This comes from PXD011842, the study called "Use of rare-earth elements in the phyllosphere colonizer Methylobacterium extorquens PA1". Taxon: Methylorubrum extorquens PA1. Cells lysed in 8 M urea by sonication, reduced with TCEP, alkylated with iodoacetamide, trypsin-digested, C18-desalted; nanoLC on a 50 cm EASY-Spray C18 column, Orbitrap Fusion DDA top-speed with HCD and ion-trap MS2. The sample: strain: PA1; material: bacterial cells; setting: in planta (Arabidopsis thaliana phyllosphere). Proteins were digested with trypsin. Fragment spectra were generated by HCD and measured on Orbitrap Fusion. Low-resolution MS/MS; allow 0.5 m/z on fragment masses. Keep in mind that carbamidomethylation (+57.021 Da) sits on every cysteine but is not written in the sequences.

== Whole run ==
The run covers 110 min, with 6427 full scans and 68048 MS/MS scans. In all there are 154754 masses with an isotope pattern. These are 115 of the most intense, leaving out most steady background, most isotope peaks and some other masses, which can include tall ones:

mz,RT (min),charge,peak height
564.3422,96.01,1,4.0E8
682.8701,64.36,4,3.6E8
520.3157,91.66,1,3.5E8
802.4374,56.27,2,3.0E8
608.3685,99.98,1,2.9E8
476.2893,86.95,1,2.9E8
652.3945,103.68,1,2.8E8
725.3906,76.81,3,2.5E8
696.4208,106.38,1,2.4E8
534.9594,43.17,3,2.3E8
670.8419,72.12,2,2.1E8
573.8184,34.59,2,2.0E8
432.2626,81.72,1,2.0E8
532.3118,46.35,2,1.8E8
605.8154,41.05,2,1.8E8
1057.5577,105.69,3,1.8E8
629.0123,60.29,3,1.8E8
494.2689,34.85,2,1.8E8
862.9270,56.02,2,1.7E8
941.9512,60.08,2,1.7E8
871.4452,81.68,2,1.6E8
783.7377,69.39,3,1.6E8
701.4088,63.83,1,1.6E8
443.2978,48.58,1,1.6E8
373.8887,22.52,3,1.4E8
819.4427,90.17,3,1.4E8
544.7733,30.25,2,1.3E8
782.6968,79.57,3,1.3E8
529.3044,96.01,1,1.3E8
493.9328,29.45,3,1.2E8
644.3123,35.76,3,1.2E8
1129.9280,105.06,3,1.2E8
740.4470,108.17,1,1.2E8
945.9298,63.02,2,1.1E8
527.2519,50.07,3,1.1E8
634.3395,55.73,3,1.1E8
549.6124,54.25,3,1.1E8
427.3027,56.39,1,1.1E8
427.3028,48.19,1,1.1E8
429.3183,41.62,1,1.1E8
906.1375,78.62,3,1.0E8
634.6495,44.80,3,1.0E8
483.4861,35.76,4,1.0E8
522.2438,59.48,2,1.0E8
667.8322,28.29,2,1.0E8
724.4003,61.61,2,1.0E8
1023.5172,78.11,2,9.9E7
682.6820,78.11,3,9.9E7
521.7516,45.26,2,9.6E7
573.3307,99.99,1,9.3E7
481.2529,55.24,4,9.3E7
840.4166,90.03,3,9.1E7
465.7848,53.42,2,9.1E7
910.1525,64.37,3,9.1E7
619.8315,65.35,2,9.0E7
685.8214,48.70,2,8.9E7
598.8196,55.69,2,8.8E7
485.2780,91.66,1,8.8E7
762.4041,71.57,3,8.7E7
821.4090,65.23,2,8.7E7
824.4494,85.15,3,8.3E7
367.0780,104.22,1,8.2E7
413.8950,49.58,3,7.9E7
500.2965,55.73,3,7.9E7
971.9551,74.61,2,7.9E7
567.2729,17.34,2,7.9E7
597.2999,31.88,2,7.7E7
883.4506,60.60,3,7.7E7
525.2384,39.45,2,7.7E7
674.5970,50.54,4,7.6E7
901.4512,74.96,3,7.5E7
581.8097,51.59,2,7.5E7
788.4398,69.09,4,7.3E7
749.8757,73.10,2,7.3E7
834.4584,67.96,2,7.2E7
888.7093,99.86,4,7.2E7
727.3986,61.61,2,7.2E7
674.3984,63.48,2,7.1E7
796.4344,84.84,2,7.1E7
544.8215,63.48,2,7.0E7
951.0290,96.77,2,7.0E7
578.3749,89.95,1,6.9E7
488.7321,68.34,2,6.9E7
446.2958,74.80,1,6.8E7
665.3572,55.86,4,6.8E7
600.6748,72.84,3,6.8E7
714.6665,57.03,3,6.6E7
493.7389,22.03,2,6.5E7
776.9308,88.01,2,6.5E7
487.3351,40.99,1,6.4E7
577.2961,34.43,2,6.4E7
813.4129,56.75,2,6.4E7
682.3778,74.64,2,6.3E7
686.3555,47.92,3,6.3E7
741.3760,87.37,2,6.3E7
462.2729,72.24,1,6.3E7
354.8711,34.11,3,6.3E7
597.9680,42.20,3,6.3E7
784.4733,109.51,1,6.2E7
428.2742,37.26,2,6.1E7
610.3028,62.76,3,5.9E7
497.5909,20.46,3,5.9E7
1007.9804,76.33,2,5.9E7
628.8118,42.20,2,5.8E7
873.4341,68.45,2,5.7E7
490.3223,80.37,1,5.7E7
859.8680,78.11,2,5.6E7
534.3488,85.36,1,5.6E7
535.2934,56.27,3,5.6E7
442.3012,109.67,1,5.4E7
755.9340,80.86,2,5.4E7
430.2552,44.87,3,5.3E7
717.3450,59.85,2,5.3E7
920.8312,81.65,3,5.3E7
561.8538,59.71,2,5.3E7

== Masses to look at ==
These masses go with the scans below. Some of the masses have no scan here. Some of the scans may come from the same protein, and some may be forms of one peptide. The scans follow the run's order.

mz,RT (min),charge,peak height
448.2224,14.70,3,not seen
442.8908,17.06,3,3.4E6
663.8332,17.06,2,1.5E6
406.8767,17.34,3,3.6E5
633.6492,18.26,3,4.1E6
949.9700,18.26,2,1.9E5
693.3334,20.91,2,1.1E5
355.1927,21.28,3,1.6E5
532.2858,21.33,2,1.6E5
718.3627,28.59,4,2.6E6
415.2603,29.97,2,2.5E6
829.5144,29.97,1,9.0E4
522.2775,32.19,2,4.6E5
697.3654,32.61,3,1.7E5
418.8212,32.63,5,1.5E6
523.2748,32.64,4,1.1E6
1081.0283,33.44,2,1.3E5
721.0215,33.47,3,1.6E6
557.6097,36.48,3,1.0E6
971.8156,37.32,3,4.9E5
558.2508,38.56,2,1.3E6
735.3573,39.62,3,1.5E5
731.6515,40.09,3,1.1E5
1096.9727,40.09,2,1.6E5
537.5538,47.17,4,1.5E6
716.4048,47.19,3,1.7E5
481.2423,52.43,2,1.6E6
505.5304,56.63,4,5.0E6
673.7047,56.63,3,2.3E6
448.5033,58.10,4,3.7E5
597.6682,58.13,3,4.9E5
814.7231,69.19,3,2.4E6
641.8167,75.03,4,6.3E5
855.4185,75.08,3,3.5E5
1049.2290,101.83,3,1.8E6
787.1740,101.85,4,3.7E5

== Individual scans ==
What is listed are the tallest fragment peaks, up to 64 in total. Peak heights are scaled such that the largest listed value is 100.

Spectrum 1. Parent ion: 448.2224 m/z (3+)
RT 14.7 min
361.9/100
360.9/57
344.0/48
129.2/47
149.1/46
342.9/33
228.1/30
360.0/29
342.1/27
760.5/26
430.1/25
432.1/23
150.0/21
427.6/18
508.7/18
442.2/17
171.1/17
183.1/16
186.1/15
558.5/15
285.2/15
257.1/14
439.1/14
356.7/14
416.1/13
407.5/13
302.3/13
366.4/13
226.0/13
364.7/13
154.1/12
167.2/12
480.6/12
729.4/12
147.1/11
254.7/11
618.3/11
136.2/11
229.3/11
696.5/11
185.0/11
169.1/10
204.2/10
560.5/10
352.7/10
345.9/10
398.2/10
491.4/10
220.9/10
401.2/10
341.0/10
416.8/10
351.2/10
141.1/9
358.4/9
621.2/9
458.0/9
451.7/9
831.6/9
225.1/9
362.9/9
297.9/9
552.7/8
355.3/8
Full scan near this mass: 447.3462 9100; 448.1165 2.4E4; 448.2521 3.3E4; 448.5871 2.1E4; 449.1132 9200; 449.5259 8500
Suggested sequence: GAVVGGAAGSM[Oxidation]AGHGK
Estimated confidence: near certain
Could also be: none
What each peak is: 129.2 b2, 147.1 y1, 204.2 y2, 228.1 b3, 398.2 y4, 451.7 y10²⁺, 480.6 y11²⁺, 508.7 y12²⁺, 558.5 y13²⁺, 760.5 y8, 831.6 y9

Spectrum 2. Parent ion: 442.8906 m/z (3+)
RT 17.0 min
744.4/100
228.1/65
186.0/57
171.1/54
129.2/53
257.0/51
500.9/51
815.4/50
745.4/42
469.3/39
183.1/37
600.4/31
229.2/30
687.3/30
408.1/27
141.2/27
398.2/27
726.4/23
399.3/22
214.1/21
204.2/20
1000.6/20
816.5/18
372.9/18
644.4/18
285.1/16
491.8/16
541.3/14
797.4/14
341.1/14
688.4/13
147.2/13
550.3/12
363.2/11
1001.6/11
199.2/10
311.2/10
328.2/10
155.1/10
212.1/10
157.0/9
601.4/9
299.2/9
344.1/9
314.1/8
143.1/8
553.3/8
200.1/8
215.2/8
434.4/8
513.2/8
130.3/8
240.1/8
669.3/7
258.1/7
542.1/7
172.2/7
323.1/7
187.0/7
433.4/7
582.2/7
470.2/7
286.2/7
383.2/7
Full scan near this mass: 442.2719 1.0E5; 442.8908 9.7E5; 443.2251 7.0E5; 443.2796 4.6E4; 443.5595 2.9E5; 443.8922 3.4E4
Relative to scan 1, this peptide measures about 16.00 Da lighter. Recurring here: scan 1's b2, b3, y1, y2 and y4. Shifted by that mass, divided by the ion's charge: scan 1's y8 to 744.4, y9 to 815.4, y12²⁺ to 500.9, y13²⁺ to 550.3.
Suggested sequence: GAVVGGAAGSMAGHGK
Estimated confidence: near certain
Could also be: none
What each peak is: 129.2 b2, 147.2 y1, 171.1 y3²⁺, 204.2 y2, 228.1 b3, 341.1 y3, 372.9 y8²⁺, 398.2 y4, 469.3 y5, 470.2 y5 isotope, 491.8 y12-H2O²⁺, 500.9 y12²⁺, 550.3 y13²⁺, 553.3 b14-H2O²⁺, 600.4 y6, 601.4 y6 isotope, 669.3 y7-H2O, 687.3 y7, 688.4 y7 isotope, 726.4 y8-H2O, 744.4 y8, 745.4 y8 isotope, 797.4 y9-H2O, 815.4 y9, 816.5 y9 isotope, 1000.6 y12, 1001.6 y12 isotope

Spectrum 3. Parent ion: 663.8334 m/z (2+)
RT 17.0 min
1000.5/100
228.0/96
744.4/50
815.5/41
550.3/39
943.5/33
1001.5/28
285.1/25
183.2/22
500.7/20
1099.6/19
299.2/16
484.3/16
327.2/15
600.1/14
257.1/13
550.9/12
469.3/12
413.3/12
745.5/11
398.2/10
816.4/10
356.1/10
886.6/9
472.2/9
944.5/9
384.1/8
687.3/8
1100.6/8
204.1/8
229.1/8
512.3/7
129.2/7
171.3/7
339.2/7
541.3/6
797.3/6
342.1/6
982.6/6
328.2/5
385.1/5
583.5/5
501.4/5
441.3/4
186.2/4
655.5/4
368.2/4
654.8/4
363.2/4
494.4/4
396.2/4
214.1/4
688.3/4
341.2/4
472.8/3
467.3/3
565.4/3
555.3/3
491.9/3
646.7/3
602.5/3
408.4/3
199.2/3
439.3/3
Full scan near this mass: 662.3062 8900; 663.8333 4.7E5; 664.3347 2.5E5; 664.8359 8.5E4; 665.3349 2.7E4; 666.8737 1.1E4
The same neutral mass as scan 2, in a different charge state and at about the same time. Recurring here: scan 2's y4, y5, y7, y8, y9, y12, y12²⁺ and y13²⁺.
Suggested sequence: GAVVGGAAGSMAGHGK
Estimated confidence: near certain
Could also be: none
What each peak is: 186.2 y2-H2O, 204.1 y2, 228.0 b3, 299.2 a4, 327.2 b4, 341.2 y3, 384.1 b5, 398.2 y4, 408.4 y9²⁺, 413.3 a6, 441.3 b6, 469.3 y5, 472.2 y11²⁺, 484.3 a7, 494.4 b7-H2O, 500.7 y12²⁺, 512.3 b7, 550.3 y13²⁺, 555.3 a8, 565.4 b8-H2O, 583.5 b8, 600.1 y14²⁺ or y6, 687.3 y7, 688.3 y7 isotope, 744.4 y8, 745.5 y8 isotope, 797.3 y9-H2O, 815.5 y9, 816.4 y9 isotope, 886.6 y10, 943.5 y11, 944.5 y11 isotope, 982.6 y12-H2O, 1000.5 y12, 1001.5 y12 isotope, 1099.6 y13, 1100.6 y13 isotope

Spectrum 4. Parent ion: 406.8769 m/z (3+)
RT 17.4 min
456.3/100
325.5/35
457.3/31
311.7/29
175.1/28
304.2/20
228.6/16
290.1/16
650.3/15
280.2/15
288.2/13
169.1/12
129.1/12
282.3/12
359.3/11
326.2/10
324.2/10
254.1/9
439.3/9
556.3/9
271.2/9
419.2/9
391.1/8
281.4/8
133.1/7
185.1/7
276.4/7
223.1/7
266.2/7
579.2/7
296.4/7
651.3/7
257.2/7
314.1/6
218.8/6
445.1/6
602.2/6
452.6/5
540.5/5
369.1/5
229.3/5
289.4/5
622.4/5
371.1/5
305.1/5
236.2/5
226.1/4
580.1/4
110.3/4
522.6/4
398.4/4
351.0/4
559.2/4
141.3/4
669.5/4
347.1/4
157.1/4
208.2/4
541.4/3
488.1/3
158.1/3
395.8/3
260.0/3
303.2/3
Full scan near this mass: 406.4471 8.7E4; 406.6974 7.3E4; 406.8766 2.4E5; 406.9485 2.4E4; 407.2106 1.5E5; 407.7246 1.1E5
Suggested sequence: SGHHCALPALR
Estimated confidence: near certain
Could also be: none
What each peak is: 157.1 y1-H2O, 175.1 y1, 228.6 y4²⁺, 254.1 a3, 271.2 y2-NH3, 282.3 b3, 288.2 y2, 290.1 b5²⁺, 325.5 b6²⁺, 359.3 y3, 419.2 b4, 439.3 y4-NH3, 456.3 y4, 457.3 y4 isotope, 579.2 b5, 650.3 b6, 651.3 b6 isotope

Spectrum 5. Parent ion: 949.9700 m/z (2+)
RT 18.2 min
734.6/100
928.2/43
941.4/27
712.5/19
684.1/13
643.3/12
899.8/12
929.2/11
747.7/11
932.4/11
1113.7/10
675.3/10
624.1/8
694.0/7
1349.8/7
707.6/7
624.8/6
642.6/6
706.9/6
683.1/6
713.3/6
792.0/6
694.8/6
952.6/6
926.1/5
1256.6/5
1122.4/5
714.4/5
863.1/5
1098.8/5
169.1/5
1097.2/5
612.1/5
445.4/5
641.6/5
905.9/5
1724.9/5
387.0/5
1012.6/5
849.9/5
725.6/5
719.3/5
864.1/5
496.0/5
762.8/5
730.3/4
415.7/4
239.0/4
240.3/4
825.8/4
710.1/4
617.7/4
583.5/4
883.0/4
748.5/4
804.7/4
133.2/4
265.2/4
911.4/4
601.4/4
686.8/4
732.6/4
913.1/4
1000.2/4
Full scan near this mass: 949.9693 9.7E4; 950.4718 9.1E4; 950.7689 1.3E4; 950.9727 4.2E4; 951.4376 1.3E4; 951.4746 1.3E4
Suggested sequence: TGASDTPRPAGSSAPAAGTAR
Estimated confidence: near certain
Could also be: none
What each peak is: 643.3 y7, 675.3 y15-H2O²⁺ or y15-NH3²⁺, 684.1 y15²⁺, 734.6 y16²⁺, 792.0 y17²⁺, 899.8 y20²⁺, 1113.7 y13, 1256.6 b14, 1349.8 y15-NH3, 1724.9 b20

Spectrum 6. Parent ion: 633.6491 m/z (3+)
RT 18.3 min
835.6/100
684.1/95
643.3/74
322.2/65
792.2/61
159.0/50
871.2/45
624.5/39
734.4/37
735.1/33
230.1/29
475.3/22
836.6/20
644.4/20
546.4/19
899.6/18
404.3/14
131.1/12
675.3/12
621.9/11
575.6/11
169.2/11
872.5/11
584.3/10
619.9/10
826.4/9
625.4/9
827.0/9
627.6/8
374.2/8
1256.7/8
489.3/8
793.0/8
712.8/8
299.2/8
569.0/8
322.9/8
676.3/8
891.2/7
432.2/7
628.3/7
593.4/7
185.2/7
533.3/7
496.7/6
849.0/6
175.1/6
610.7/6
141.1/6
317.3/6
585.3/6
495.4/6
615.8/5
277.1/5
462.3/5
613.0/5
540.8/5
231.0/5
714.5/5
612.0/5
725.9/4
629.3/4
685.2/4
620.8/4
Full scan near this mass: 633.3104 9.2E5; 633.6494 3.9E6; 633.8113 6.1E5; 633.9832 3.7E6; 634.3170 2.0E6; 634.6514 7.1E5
Same neutral mass as scan 5, at another charge and at about the same time. The peaks in common include scan 5's b14, y7, y15²⁺, y16²⁺, y17²⁺ and y20²⁺.
Suggested sequence: TGASDTPRPAGSSAPAAGTAR
Estimated confidence: near certain
Could also be: none
What each peak is: 131.1 a2, 141.1 b2-H2O, 159.0 b2, 175.1 y1, 230.1 b3, 299.2 b4-H2O, 317.3 b4, 322.2 y7²⁺, 404.3 y4, 432.2 b5, 475.3 y5, 533.3 b6, 540.8 b12-H2O²⁺, 546.4 y6, 584.3 b13-H2O²⁺, 593.4 b13²⁺, 619.9 b14-H2O²⁺, 643.3 y7, 644.4 y7 isotope, 675.3 y15-NH3²⁺ or y15-H2O²⁺, 684.1 y15²⁺, 712.8 b16²⁺, 714.5 y8, 734.4 y16²⁺, 792.2 y17²⁺, 826.4 y18-H2O²⁺, 835.6 y18²⁺, 871.2 y19²⁺, 899.6 y20²⁺, 1256.7 b14

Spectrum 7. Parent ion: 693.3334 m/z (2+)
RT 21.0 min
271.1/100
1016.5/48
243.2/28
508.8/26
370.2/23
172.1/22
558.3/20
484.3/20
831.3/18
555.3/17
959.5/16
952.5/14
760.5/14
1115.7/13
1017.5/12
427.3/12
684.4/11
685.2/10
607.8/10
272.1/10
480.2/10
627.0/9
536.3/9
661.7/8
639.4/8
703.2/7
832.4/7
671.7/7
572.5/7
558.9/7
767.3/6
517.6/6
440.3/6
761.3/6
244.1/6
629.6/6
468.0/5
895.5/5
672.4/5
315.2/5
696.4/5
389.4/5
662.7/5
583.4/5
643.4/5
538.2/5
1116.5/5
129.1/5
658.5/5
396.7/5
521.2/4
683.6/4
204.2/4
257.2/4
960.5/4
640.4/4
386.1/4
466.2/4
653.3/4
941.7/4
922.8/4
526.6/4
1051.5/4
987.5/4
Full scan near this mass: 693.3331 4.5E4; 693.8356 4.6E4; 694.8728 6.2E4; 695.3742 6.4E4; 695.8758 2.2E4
Relative to scan 1, the neutral mass is about 43.01 Da heavier. The peaks in common include that scan's y2, y8, y9, y11²⁺, y12²⁺ and y13²⁺. Moved by the same mass: scan 1's b2 to 172.1, b3 to 271.1.
Suggested sequence: [Carbamyl]-GAVVGGAAGSM[Oxidation]AGHGK
Estimated confidence: very likely
Could also be: none
What each peak is: 129.1 y1-H2O, 172.1 b2, 204.2 y2, 243.2 a3, 271.1 b3, 370.2 b4, 427.3 b5, 466.2 b6-H2O, 480.2 y11²⁺, 484.3 b6, 508.8 y12²⁺, 555.3 b7, 558.3 y13²⁺, 607.8 y14²⁺, 643.4 y15²⁺, 684.4 prec-H2O²⁺, 703.2 y7, 760.5 y8, 761.3 y8 isotope, 831.3 y9, 832.4 y9 isotope, 959.5 y11, 1016.5 y12, 1017.5 y12 isotope, 1115.7 y13, 1116.5 y13 isotope

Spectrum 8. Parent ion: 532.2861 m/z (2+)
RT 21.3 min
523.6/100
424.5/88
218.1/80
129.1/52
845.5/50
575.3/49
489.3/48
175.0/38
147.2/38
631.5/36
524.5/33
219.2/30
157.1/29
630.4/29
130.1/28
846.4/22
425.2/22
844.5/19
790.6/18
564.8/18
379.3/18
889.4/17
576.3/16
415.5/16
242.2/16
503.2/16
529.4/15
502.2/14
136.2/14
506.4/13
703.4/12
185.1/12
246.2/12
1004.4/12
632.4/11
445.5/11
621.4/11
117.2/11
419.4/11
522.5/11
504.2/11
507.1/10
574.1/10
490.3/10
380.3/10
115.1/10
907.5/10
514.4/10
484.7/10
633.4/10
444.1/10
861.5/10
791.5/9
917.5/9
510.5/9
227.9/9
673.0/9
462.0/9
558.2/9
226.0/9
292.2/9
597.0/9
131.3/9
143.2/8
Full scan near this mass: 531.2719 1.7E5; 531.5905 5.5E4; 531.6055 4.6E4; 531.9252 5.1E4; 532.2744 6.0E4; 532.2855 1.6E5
Suggested sequence: RFGVDQSVR
Estimated confidence: near certain
Could also be: none
What each peak is: 129.1 a1, 157.1 y1-H2O, 175.0 y1, 489.3 y4, 490.3 y4 isotope, 523.6 prec-H2O²⁺, 558.2 b5-NH3, 575.3 b5, 576.3 b5 isotope, 703.4 y6 or b6, 889.4 b8, 907.5 y8

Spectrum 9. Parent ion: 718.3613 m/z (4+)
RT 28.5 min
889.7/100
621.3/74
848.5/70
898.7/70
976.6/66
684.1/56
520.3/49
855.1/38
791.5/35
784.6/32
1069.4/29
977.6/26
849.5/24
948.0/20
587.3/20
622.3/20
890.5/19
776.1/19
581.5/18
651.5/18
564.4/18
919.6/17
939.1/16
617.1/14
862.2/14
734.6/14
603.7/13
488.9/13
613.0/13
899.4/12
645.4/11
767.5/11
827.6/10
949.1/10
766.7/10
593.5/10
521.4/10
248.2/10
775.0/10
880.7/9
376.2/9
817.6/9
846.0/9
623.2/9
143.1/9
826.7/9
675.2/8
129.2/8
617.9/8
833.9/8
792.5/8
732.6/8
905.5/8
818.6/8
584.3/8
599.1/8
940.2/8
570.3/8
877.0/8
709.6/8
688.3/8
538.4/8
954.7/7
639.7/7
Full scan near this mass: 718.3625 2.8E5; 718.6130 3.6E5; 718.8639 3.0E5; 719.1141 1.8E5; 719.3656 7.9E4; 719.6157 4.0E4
Suggested sequence: AASPSPAKDRNEAAPSTGSVGAGGLTGSGATK
Estimated confidence: near certain
Could also be: none
What each peak is: 129.2 y1-H2O, 143.1 b2, 248.2 y2, 376.2 y4, 488.9 y12²⁺, 520.3 y6, 521.4 y6 isotope, 538.4 y13²⁺, 613.0 b12²⁺, 621.3 y7, 622.3 y7 isotope, 684.1 b14²⁺, 732.6 b15²⁺, 734.6 y8, 776.1 b16²⁺, 784.6 b26³⁺, 791.5 y9, 792.5 y9 isotope, 817.6 b17-H2O²⁺, 848.5 y10, 849.5 y10 isotope, 855.1 b18²⁺, 889.7 b19-H2O²⁺, 898.7 b19²⁺, 919.6 y11, 939.1 b20-H2O²⁺, 948.0 b20²⁺, 976.6 y12, 977.6 y12 isotope, 1069.4 b24²⁺

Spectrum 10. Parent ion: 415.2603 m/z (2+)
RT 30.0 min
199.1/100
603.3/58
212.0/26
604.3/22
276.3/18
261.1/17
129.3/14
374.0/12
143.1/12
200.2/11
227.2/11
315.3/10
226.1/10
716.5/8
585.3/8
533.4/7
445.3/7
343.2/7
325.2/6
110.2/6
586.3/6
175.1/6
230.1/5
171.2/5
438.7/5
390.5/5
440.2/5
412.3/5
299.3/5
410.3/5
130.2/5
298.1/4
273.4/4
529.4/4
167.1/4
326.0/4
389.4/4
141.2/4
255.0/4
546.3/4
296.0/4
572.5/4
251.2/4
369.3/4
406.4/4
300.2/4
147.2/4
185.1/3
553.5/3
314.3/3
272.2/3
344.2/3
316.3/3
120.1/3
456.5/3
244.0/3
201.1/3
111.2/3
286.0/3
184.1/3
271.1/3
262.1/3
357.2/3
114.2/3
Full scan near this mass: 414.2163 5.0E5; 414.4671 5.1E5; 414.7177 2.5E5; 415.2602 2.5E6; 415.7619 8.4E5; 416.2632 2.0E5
Suggested sequence: LIGTALNK
Estimated confidence: near certain
Could also be: none
What each peak is: 129.3 y1-H2O, 147.2 y1, 199.1 a2, 227.2 b2, 261.1 y2, 445.3 y4, 546.3 y5, 585.3 y6-H2O, 603.3 y6, 604.3 y6 isotope

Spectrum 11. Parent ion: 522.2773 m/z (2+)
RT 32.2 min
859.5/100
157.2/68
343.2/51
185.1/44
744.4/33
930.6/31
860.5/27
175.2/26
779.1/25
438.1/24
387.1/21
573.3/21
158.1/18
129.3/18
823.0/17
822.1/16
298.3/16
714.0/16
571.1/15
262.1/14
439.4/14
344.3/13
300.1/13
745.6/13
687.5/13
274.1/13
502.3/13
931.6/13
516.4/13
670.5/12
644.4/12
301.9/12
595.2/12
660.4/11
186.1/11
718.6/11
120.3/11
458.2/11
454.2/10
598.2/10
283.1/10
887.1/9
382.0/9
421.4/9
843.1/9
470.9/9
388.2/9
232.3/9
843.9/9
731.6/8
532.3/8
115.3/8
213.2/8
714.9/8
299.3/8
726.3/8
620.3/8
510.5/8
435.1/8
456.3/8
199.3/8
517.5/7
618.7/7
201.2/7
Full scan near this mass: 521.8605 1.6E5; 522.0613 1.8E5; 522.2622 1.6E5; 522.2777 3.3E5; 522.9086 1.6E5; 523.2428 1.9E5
Suggested sequence: LADGNADLVR
Estimated confidence: near certain
Could also be: none
What each peak is: 157.2 a2, 175.2 y1, 185.1 b2, 274.1 y2, 300.1 b3, 387.1 y3, 454.2 b5-NH3, 502.3 y4, 573.3 y5, 687.5 y6, 726.3 y7-H2O, 744.4 y7, 745.6 y7 isotope, 859.5 y8, 860.5 y8 isotope, 930.6 y9, 931.6 y9 isotope

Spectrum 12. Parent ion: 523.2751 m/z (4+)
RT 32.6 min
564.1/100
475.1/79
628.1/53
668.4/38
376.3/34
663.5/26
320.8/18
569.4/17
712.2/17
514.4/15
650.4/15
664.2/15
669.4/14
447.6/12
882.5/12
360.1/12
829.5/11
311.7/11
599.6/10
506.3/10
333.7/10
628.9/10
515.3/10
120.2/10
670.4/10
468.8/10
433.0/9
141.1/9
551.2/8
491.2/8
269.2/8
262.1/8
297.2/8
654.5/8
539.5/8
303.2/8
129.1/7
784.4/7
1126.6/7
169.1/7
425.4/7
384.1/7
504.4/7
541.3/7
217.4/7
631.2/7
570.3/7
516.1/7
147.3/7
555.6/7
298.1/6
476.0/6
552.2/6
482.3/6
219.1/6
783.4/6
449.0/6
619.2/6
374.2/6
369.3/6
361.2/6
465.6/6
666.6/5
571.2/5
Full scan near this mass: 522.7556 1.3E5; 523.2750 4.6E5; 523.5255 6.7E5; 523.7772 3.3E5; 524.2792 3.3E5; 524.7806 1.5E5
Suggested sequence: VTSHGSVPAGAPFDVEHVRK
Estimated confidence: near certain
Could also be: none
What each peak is: 120.2 immonium F, 129.1 y1-H2O, 147.3 y1, 303.2 y2, 425.4 b4, 447.6 b10²⁺, 475.1 y13³⁺, 482.3 b5, 539.5 y4, 541.3 a6, 551.2 b6-H2O, 564.1 y9²⁺ or b17³⁺, 569.4 b6, 570.3 b6 isotope, 599.6 y10²⁺, 628.1 y11²⁺, 650.4 y5-H2O or b7-H2O, 654.5 y12-H2O²⁺, 663.5 y12²⁺, 668.4 y5 or b7, 712.2 y13²⁺ or b15²⁺, 882.5 y7, 1126.6 y9

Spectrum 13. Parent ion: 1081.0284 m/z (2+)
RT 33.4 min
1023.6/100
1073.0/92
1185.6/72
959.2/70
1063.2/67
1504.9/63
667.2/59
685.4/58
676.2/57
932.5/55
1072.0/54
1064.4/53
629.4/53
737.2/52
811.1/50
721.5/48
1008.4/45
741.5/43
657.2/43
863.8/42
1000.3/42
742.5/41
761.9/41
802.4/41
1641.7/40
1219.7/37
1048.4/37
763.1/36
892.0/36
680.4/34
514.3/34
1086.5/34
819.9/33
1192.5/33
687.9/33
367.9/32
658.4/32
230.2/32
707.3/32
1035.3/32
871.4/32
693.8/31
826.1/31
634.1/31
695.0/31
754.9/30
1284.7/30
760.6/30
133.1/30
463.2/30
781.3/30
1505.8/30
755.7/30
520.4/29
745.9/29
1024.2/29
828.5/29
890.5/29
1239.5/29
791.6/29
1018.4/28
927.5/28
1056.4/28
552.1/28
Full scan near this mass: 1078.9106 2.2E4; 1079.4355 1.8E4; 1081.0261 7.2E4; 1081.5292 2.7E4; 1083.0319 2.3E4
Suggested sequence: DRNEAAPSTGSVGAGGLTGSGATK
Estimated confidence: very likely
Could also be: none
What each peak is: 463.2 y5, 520.4 y6, 657.2 b6, 791.6 y9, 1023.6 y23²⁺, 1072.0 prec-H2O²⁺, 1086.5 b11, 1185.6 b12, 1219.7 y15, 1504.9 y18, 1505.8 y18 isotope, 1641.7 b18

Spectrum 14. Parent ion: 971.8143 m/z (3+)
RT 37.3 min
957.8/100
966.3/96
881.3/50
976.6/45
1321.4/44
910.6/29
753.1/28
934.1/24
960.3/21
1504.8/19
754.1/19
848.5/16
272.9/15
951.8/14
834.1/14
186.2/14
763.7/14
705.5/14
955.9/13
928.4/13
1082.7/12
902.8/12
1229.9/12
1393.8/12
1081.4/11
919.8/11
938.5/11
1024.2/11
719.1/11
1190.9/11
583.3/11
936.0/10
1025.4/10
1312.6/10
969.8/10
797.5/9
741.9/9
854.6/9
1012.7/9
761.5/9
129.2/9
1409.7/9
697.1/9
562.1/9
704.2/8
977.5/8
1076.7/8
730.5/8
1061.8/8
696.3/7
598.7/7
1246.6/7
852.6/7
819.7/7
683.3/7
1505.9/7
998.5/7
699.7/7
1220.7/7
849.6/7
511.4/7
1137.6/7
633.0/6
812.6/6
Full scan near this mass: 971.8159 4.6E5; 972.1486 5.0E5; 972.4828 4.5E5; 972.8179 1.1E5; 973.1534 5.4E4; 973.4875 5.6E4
Suggested sequence: [Carbamyl]-AASPSPAKDRNEAAPSTGSVGAGGLTGSGATK
Estimated confidence: long shot
Could also be: none
What each peak is: 129.2 y1-H2O, 186.2 b2, 704.2 y17²⁺, 705.5 b14²⁺, 753.1 y18²⁺, 797.5 b16²⁺, 848.5 y10, 849.6 y10 isotope, 881.3 y29³⁺, 910.6 y30³⁺, 934.1 y31³⁺, 966.3 prec-H2O³⁺, 969.8 b20²⁺, 976.6 y12, 977.5 y12 isotope, 1081.4 y24²⁺ or b24-H2O²⁺, 1321.4 y29²⁺, 1409.7 b14, 1504.8 y18, 1505.9 y18 isotope

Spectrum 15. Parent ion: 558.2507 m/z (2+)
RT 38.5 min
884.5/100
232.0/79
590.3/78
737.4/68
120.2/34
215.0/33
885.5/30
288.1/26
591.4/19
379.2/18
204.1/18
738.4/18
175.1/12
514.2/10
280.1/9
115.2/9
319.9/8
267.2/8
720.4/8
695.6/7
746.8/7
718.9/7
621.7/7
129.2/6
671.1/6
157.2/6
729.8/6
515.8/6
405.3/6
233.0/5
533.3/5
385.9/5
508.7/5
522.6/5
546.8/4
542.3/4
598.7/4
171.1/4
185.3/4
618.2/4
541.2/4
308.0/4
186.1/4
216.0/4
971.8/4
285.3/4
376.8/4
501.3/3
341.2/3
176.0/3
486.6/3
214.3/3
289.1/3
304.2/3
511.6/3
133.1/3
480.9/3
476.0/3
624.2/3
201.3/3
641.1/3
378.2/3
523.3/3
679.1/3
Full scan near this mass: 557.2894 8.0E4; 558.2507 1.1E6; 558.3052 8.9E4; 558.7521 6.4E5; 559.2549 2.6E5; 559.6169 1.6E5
Suggested sequence: ACFFGQTER
Estimated confidence: near certain
Could also be: none
What each peak is: 120.2 immonium F, 157.2 y1-H2O, 175.1 y1, 204.1 a2, 232.0 b2, 267.2 y4²⁺, 304.2 y2, 379.2 b3, 405.3 y3, 533.3 y4, 590.3 y5, 591.4 y5 isotope, 720.4 y6-NH3, 737.4 y6, 738.4 y6 isotope, 884.5 y7, 885.5 y7 isotope

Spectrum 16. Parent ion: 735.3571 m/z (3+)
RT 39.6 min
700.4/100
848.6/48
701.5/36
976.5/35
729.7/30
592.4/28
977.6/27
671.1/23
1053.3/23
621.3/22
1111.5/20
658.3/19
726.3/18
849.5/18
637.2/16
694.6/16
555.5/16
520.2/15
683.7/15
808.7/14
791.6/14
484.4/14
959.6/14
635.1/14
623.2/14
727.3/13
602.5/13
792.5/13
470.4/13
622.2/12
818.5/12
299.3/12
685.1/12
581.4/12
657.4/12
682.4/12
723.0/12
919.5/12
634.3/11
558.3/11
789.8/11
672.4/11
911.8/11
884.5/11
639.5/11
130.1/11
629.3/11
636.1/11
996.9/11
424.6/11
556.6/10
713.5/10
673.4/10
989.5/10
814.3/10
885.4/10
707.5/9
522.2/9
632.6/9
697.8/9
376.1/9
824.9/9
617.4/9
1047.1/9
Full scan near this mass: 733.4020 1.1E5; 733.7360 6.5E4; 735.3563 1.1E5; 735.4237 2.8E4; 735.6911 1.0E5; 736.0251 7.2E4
Relative to scan 13, the neutral mass is about 43.01 Da heavier. Recurring here: that scan's y6 and y9. Shifted by that mass: that scan's b6 to 700.4.
Suggested sequence: [Carbamyl]-DRNEAAPSTGSVGAGGLTGSGATK
Estimated confidence: toss-up
Could also be: none
What each peak is: 130.1 y1-NH3, 376.1 y4, 520.2 y6, 558.3 b4, 621.3 y7, 629.3 b5, 682.4 b6-H2O, 700.4 b6, 701.5 b6 isotope, 707.5 b15²⁺, 729.7 prec-H2O³⁺, 791.6 y9, 848.6 y10, 849.5 y10 isotope, 884.5 b8, 919.5 y11, 976.5 y12, 977.6 y12 isotope, 1111.5 b11-H2O

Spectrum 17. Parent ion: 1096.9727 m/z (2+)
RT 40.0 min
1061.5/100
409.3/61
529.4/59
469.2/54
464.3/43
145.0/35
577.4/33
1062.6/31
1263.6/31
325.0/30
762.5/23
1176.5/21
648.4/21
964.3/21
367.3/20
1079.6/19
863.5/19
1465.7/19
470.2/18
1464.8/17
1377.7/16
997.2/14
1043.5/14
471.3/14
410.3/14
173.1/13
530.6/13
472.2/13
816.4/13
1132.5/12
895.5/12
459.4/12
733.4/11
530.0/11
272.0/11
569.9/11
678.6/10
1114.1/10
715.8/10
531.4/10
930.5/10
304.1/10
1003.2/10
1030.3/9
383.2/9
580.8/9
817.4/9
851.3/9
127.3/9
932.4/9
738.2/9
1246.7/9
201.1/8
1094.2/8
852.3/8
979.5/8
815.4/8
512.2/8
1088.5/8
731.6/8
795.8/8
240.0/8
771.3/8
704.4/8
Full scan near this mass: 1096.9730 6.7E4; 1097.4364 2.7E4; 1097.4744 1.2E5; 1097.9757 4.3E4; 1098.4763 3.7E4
Suggested sequence: AEVGDEQSNSDPTTNALCER
Estimated confidence: near certain
Could also be: none
What each peak is: 173.1 a2, 201.1 b2, 304.1 y2, 464.3 y3, 577.4 y4, 648.4 y5, 762.5 y6, 816.4 b8, 863.5 y7, 930.5 b9, 997.2 y18²⁺, 1043.5 y9-H2O, 1061.5 y9, 1062.6 y9 isotope, 1132.5 b11, 1176.5 y10, 1263.6 y11, 1377.7 y12, 1464.8 y13, 1465.7 y13 isotope

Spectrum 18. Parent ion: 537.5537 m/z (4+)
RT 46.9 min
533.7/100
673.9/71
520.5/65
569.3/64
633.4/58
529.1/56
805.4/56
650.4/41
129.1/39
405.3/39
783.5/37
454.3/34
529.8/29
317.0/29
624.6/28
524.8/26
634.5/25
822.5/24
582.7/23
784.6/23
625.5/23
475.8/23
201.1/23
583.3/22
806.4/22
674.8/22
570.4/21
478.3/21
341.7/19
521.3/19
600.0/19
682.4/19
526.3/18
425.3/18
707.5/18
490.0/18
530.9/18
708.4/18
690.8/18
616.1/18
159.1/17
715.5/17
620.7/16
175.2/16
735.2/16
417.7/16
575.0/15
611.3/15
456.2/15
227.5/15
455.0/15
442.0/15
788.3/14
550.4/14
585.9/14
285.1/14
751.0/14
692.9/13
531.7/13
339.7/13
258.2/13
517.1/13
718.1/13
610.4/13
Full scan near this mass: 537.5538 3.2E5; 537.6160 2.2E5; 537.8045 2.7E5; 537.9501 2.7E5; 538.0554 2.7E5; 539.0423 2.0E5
Suggested sequence: KAAVRPDLVVDTVTLDHAAR
Estimated confidence: near certain
Could also be: none
What each peak is: 175.2 y1, 454.3 y4, 475.8 b9²⁺, 526.3 b5, 569.3 y5, 570.4 y5 isotope, 633.4 b12²⁺, 650.4 y18³⁺, 673.9 y19³⁺ or b13-H2O²⁺, 682.4 y6, 783.5 y7, 784.6 y7 isotope

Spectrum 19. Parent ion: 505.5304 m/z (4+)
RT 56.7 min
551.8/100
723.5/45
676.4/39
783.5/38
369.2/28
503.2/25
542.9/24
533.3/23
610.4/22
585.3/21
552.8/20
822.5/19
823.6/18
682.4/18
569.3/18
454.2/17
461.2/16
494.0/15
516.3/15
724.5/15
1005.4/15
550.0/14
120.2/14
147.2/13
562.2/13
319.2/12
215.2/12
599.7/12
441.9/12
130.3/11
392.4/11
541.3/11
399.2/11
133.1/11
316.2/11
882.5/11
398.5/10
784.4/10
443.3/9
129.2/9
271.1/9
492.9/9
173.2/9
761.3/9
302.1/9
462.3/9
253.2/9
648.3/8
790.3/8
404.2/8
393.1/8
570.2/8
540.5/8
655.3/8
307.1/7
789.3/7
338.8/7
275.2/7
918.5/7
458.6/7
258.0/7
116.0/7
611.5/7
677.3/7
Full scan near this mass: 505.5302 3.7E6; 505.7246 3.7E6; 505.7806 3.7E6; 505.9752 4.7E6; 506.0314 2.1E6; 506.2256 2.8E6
Against scan 18, this peptide measures about 128.09 Da lighter. Shared peaks include scan 18's y4, y5, y6 and y7.
Suggested sequence: AAVRPDLVVDTVTLDHAAR
Estimated confidence: near certain
Could also be: none
What each peak is: 392.4 y7²⁺, 441.9 y8²⁺, 454.2 y4, 461.2 b9²⁺, 550.0 y10²⁺, 569.3 y5, 570.2 y5 isotope, 610.4 b6, 611.5 b6 isotope, 682.4 y6, 723.5 b7, 724.5 b7 isotope, 783.5 y7, 784.4 y7 isotope, 822.5 b8, 882.5 y8

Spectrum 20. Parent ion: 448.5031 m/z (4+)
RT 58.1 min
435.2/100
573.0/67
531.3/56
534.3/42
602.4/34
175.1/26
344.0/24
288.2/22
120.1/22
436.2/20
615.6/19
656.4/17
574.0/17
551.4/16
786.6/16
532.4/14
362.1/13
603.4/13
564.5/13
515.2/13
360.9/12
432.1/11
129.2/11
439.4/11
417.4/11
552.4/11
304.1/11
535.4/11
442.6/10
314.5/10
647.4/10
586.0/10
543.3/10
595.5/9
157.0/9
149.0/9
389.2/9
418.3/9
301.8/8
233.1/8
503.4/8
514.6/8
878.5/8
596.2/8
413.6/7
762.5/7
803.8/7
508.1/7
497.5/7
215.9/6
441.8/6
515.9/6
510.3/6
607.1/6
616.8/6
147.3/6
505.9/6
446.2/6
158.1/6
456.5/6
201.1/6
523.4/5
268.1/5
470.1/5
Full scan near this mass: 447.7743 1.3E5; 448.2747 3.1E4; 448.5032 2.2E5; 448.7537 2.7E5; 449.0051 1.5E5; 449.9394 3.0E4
Suggested sequence: RFLNAPSKDDIVFLR
Estimated confidence: near certain
Could also be: none
What each peak is: 120.1 immonium F, 129.2 a1, 175.1 y1, 288.2 y2, 301.8 b5²⁺, 304.1 b2, 389.2 a3, 417.4 b3 or y3-H2O, 435.2 y3, 436.2 y3 isotope, 439.4 y7²⁺, 503.4 y8²⁺ or a4, 515.2 b9²⁺, 531.3 b4, 532.4 b4 isotope, 534.3 y4, 535.4 y4 isotope, 573.0 b10²⁺, 595.5 y10²⁺, 602.4 b5, 603.4 b5 isotope, 647.4 y5, 762.5 y6, 786.6 b7

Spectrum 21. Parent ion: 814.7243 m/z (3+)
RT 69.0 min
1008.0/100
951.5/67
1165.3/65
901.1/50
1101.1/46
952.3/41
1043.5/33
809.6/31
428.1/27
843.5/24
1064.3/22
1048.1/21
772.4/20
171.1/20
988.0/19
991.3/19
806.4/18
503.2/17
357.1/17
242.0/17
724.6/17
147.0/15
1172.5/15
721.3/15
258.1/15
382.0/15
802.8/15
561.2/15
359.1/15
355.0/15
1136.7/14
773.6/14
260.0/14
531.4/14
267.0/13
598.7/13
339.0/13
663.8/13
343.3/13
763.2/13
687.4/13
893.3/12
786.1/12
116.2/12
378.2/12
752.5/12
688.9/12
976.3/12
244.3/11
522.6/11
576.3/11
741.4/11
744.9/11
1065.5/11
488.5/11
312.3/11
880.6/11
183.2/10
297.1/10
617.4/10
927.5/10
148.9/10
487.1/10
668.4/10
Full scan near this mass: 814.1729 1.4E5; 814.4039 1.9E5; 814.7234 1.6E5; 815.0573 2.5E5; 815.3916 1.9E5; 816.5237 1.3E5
Suggested sequence: IGADALTDDEGVELRDPDQAWR
Estimated confidence: near certain
Could also be: none
What each peak is: 171.1 b2, 242.0 b3, 357.1 b4, 428.1 b5, 721.3 y12²⁺, 772.4 y6, 786.1 y13²⁺, 843.5 y14²⁺, 901.1 y15²⁺, 951.5 y16²⁺, 1008.0 y17²⁺, 1043.5 y8 or y18²⁺, 1101.1 y19²⁺, 1136.7 y20²⁺, 1165.3 y21²⁺

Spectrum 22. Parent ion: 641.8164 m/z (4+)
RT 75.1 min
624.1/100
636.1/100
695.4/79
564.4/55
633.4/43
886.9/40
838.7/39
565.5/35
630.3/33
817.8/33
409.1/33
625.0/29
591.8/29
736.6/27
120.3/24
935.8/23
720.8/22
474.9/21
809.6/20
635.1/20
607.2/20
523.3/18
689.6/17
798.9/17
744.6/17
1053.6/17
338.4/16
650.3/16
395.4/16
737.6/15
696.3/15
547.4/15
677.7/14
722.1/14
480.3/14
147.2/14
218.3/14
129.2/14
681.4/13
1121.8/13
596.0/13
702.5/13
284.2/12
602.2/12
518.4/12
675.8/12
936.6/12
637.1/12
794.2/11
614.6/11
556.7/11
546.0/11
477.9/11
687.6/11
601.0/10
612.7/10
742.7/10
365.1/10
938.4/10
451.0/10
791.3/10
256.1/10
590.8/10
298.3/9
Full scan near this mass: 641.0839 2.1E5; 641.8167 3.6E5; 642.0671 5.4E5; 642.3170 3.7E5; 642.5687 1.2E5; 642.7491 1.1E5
Suggested sequence: HLLEAMPPWQGGGHMIEDVTFAK
Estimated confidence: near certain
Could also be: none
What each peak is: 120.3 immonium F, 129.2 y1-H2O, 147.2 y1, 218.3 y2, 564.4 b5, 596.0 y10²⁺, 624.1 y17³⁺ or y11²⁺, 681.4 y13²⁺, 695.4 b6, 696.3 b6 isotope, 809.6 y7, 838.7 y15²⁺, 886.9 y16²⁺, 935.8 y17²⁺, 1053.6 y9

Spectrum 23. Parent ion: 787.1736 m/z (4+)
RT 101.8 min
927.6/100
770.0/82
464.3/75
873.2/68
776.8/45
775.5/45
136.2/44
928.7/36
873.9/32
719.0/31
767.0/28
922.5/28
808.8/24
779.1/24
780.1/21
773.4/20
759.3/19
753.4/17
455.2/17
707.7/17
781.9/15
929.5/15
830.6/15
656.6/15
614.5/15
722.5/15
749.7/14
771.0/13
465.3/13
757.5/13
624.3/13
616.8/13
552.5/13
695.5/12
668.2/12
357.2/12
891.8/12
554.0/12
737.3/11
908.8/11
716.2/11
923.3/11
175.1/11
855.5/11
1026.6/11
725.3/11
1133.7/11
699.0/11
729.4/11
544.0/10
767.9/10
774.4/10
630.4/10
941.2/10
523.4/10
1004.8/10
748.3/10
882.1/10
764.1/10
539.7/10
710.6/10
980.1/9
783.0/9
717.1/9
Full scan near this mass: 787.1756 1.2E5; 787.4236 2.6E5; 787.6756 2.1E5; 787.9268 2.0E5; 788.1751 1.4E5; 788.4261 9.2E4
Suggested sequence: LAWQLGGEHVPAEVGAEVLYVPASAAELIR
Estimated confidence: very likely
Could also be: none
What each peak is: 136.2 immonium Y, 175.1 y1, 464.3 y9²⁺, 630.4 b12²⁺, 759.3 y7, 764.1 b15-H2O²⁺, 773.4 b15²⁺, 808.8 b16²⁺, 830.6 y8, 855.5 b8, 873.2 b17²⁺, 922.5 b18²⁺, 927.6 y9, 928.7 y9 isotope, 1026.6 y10

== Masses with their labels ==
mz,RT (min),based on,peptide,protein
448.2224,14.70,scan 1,GAVVGGAAGSM[Oxidation]AGHGK,DUF6894 domain-containing protein (A0A2N9AX14)
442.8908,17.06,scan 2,GAVVGGAAGSMAGHGK,DUF6894 domain-containing protein (A0A2N9AX14)
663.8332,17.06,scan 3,GAVVGGAAGSMAGHGK,DUF6894 domain-containing protein (A0A2N9AX14)
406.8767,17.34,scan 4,SGHHCALPALR,cysteine desulfurase (A0AAX3WM19)
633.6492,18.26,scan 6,TGASDTPRPAGSSAPAAGTAR,Uncharacterized protein (A0A2N9ASL3)
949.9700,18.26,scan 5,TGASDTPRPAGSSAPAAGTAR,Uncharacterized protein (A0A2N9ASL3)
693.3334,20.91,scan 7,[Carbamyl]-GAVVGGAAGSM[Oxidation]AGHGK,DUF6894 domain-containing protein (A0A2N9AX14)
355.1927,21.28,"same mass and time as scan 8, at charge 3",RFGVDQSVR,cysteine desulfurase (A0AAX3WM19)
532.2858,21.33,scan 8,RFGVDQSVR,cysteine desulfurase (A0AAX3WM19)
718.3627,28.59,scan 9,AASPSPAKDRNEAAPSTGSVGAGGLTGSGATK,Uncharacterized protein (A0A2N9ASL3)
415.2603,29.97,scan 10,LIGTALNK,cysteine desulfurase (A0AAX3WM19)
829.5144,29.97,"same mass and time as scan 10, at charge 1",LIGTALNK,cysteine desulfurase (A0AAX3WM19)
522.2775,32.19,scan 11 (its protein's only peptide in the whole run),LADGNADLVR,3-keto-5-aminohexanoate cleavage protein (A0A1S1P4Q5) (rests on one peptide)
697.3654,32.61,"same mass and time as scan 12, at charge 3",VTSHGSVPAGAPFDVEHVRK,cysteine desulfurase (A0AAX3WM19)
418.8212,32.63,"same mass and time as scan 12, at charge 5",VTSHGSVPAGAPFDVEHVRK,cysteine desulfurase (A0AAX3WM19)
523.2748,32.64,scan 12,VTSHGSVPAGAPFDVEHVRK,cysteine desulfurase (A0AAX3WM19)
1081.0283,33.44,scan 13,DRNEAAPSTGSVGAGGLTGSGATK,Uncharacterized protein (A0A2N9ASL3)
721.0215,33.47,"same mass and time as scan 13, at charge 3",DRNEAAPSTGSVGAGGLTGSGATK,Uncharacterized protein (A0A2N9ASL3)
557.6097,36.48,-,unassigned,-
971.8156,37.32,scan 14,[Carbamyl]-AASPSPAKDRNEAAPSTGSVGAGGLTGSGATK (only a guess),"Uncharacterized protein (A0A2N9ASL3), if the peptide is right"
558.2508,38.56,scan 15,ACFFGQTER,Cell wall assembly protein (A0A1S1NXD2)
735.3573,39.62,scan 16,[Carbamyl]-DRNEAAPSTGSVGAGGLTGSGATK (uncertain),"Uncharacterized protein (A0A2N9ASL3), if the peptide is right"
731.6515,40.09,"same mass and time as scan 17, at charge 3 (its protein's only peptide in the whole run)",AEVGDEQSNSDPTTNALCER,Low specificity L-threonine aldolase (A0A1S1P6N1) (rests on one peptide)
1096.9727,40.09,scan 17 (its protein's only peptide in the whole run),AEVGDEQSNSDPTTNALCER,Low specificity L-threonine aldolase (A0A1S1P6N1) (rests on one peptide)
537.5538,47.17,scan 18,KAAVRPDLVVDTVTLDHAAR,ureE
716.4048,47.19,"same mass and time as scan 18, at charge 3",KAAVRPDLVVDTVTLDHAAR,ureE
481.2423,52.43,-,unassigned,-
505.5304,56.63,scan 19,AAVRPDLVVDTVTLDHAAR,ureE
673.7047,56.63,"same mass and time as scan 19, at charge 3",AAVRPDLVVDTVTLDHAAR,ureE
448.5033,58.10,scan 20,RFLNAPSKDDIVFLR,cysteine desulfurase (A0AAX3WM19)
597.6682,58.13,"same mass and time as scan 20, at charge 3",RFLNAPSKDDIVFLR,cysteine desulfurase (A0AAX3WM19)
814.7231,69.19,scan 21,IGADALTDDEGVELRDPDQAWR,a variant or close relative of DUF6894 domain-containing protein (A0A2N9AX14)
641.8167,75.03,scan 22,HLLEAMPPWQGGGHMIEDVTFAK,cysteine desulfurase (A0AAX3WM19)
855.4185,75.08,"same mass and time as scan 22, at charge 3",HLLEAMPPWQGGGHMIEDVTFAK,cysteine desulfurase (A0AAX3WM19)
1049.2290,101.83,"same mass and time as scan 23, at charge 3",LAWQLGGEHVPAEVGAEVLYVPASAAELIR,ureE
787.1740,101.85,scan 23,LAWQLGGEHVPAEVGAEVLYVPASAAELIR,ureE

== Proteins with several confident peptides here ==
- Scans 1, 2, 3, 7 and 21: 2 peptides of DUF6894 domain-containing protein (TK0001_5283, A0A2N9AX14, Methylorubrum extorquens) or of its close relatives.
- Scans 4, 8, 10, 12, 20 and 22: 6 peptides of cysteine desulfurase (KEC54_06695, A0AAX3WM19, Methylorubrum extorquens). These scans cover residues 261-280, 348-362, 511-533, 594-601 and 630-649 of its 674 residues.
- Scans 5, 6, 9 and 13: 3 peptides of Uncharacterized protein (TK0001_3558, A0A2N9ASL3, Methylorubrum extorquens). These scans cover residues 31-62 and 67-87 of its 87 residues. Scans 14 and 16 may belong here too.
- Scans 18, 19 and 23: 3 peptides of Urease accessory protein UreE (ureE, A0A1S1P7K5, Methylorubrum extorquens). These scans cover residues 10-29 and 91-120 of its 208 residues.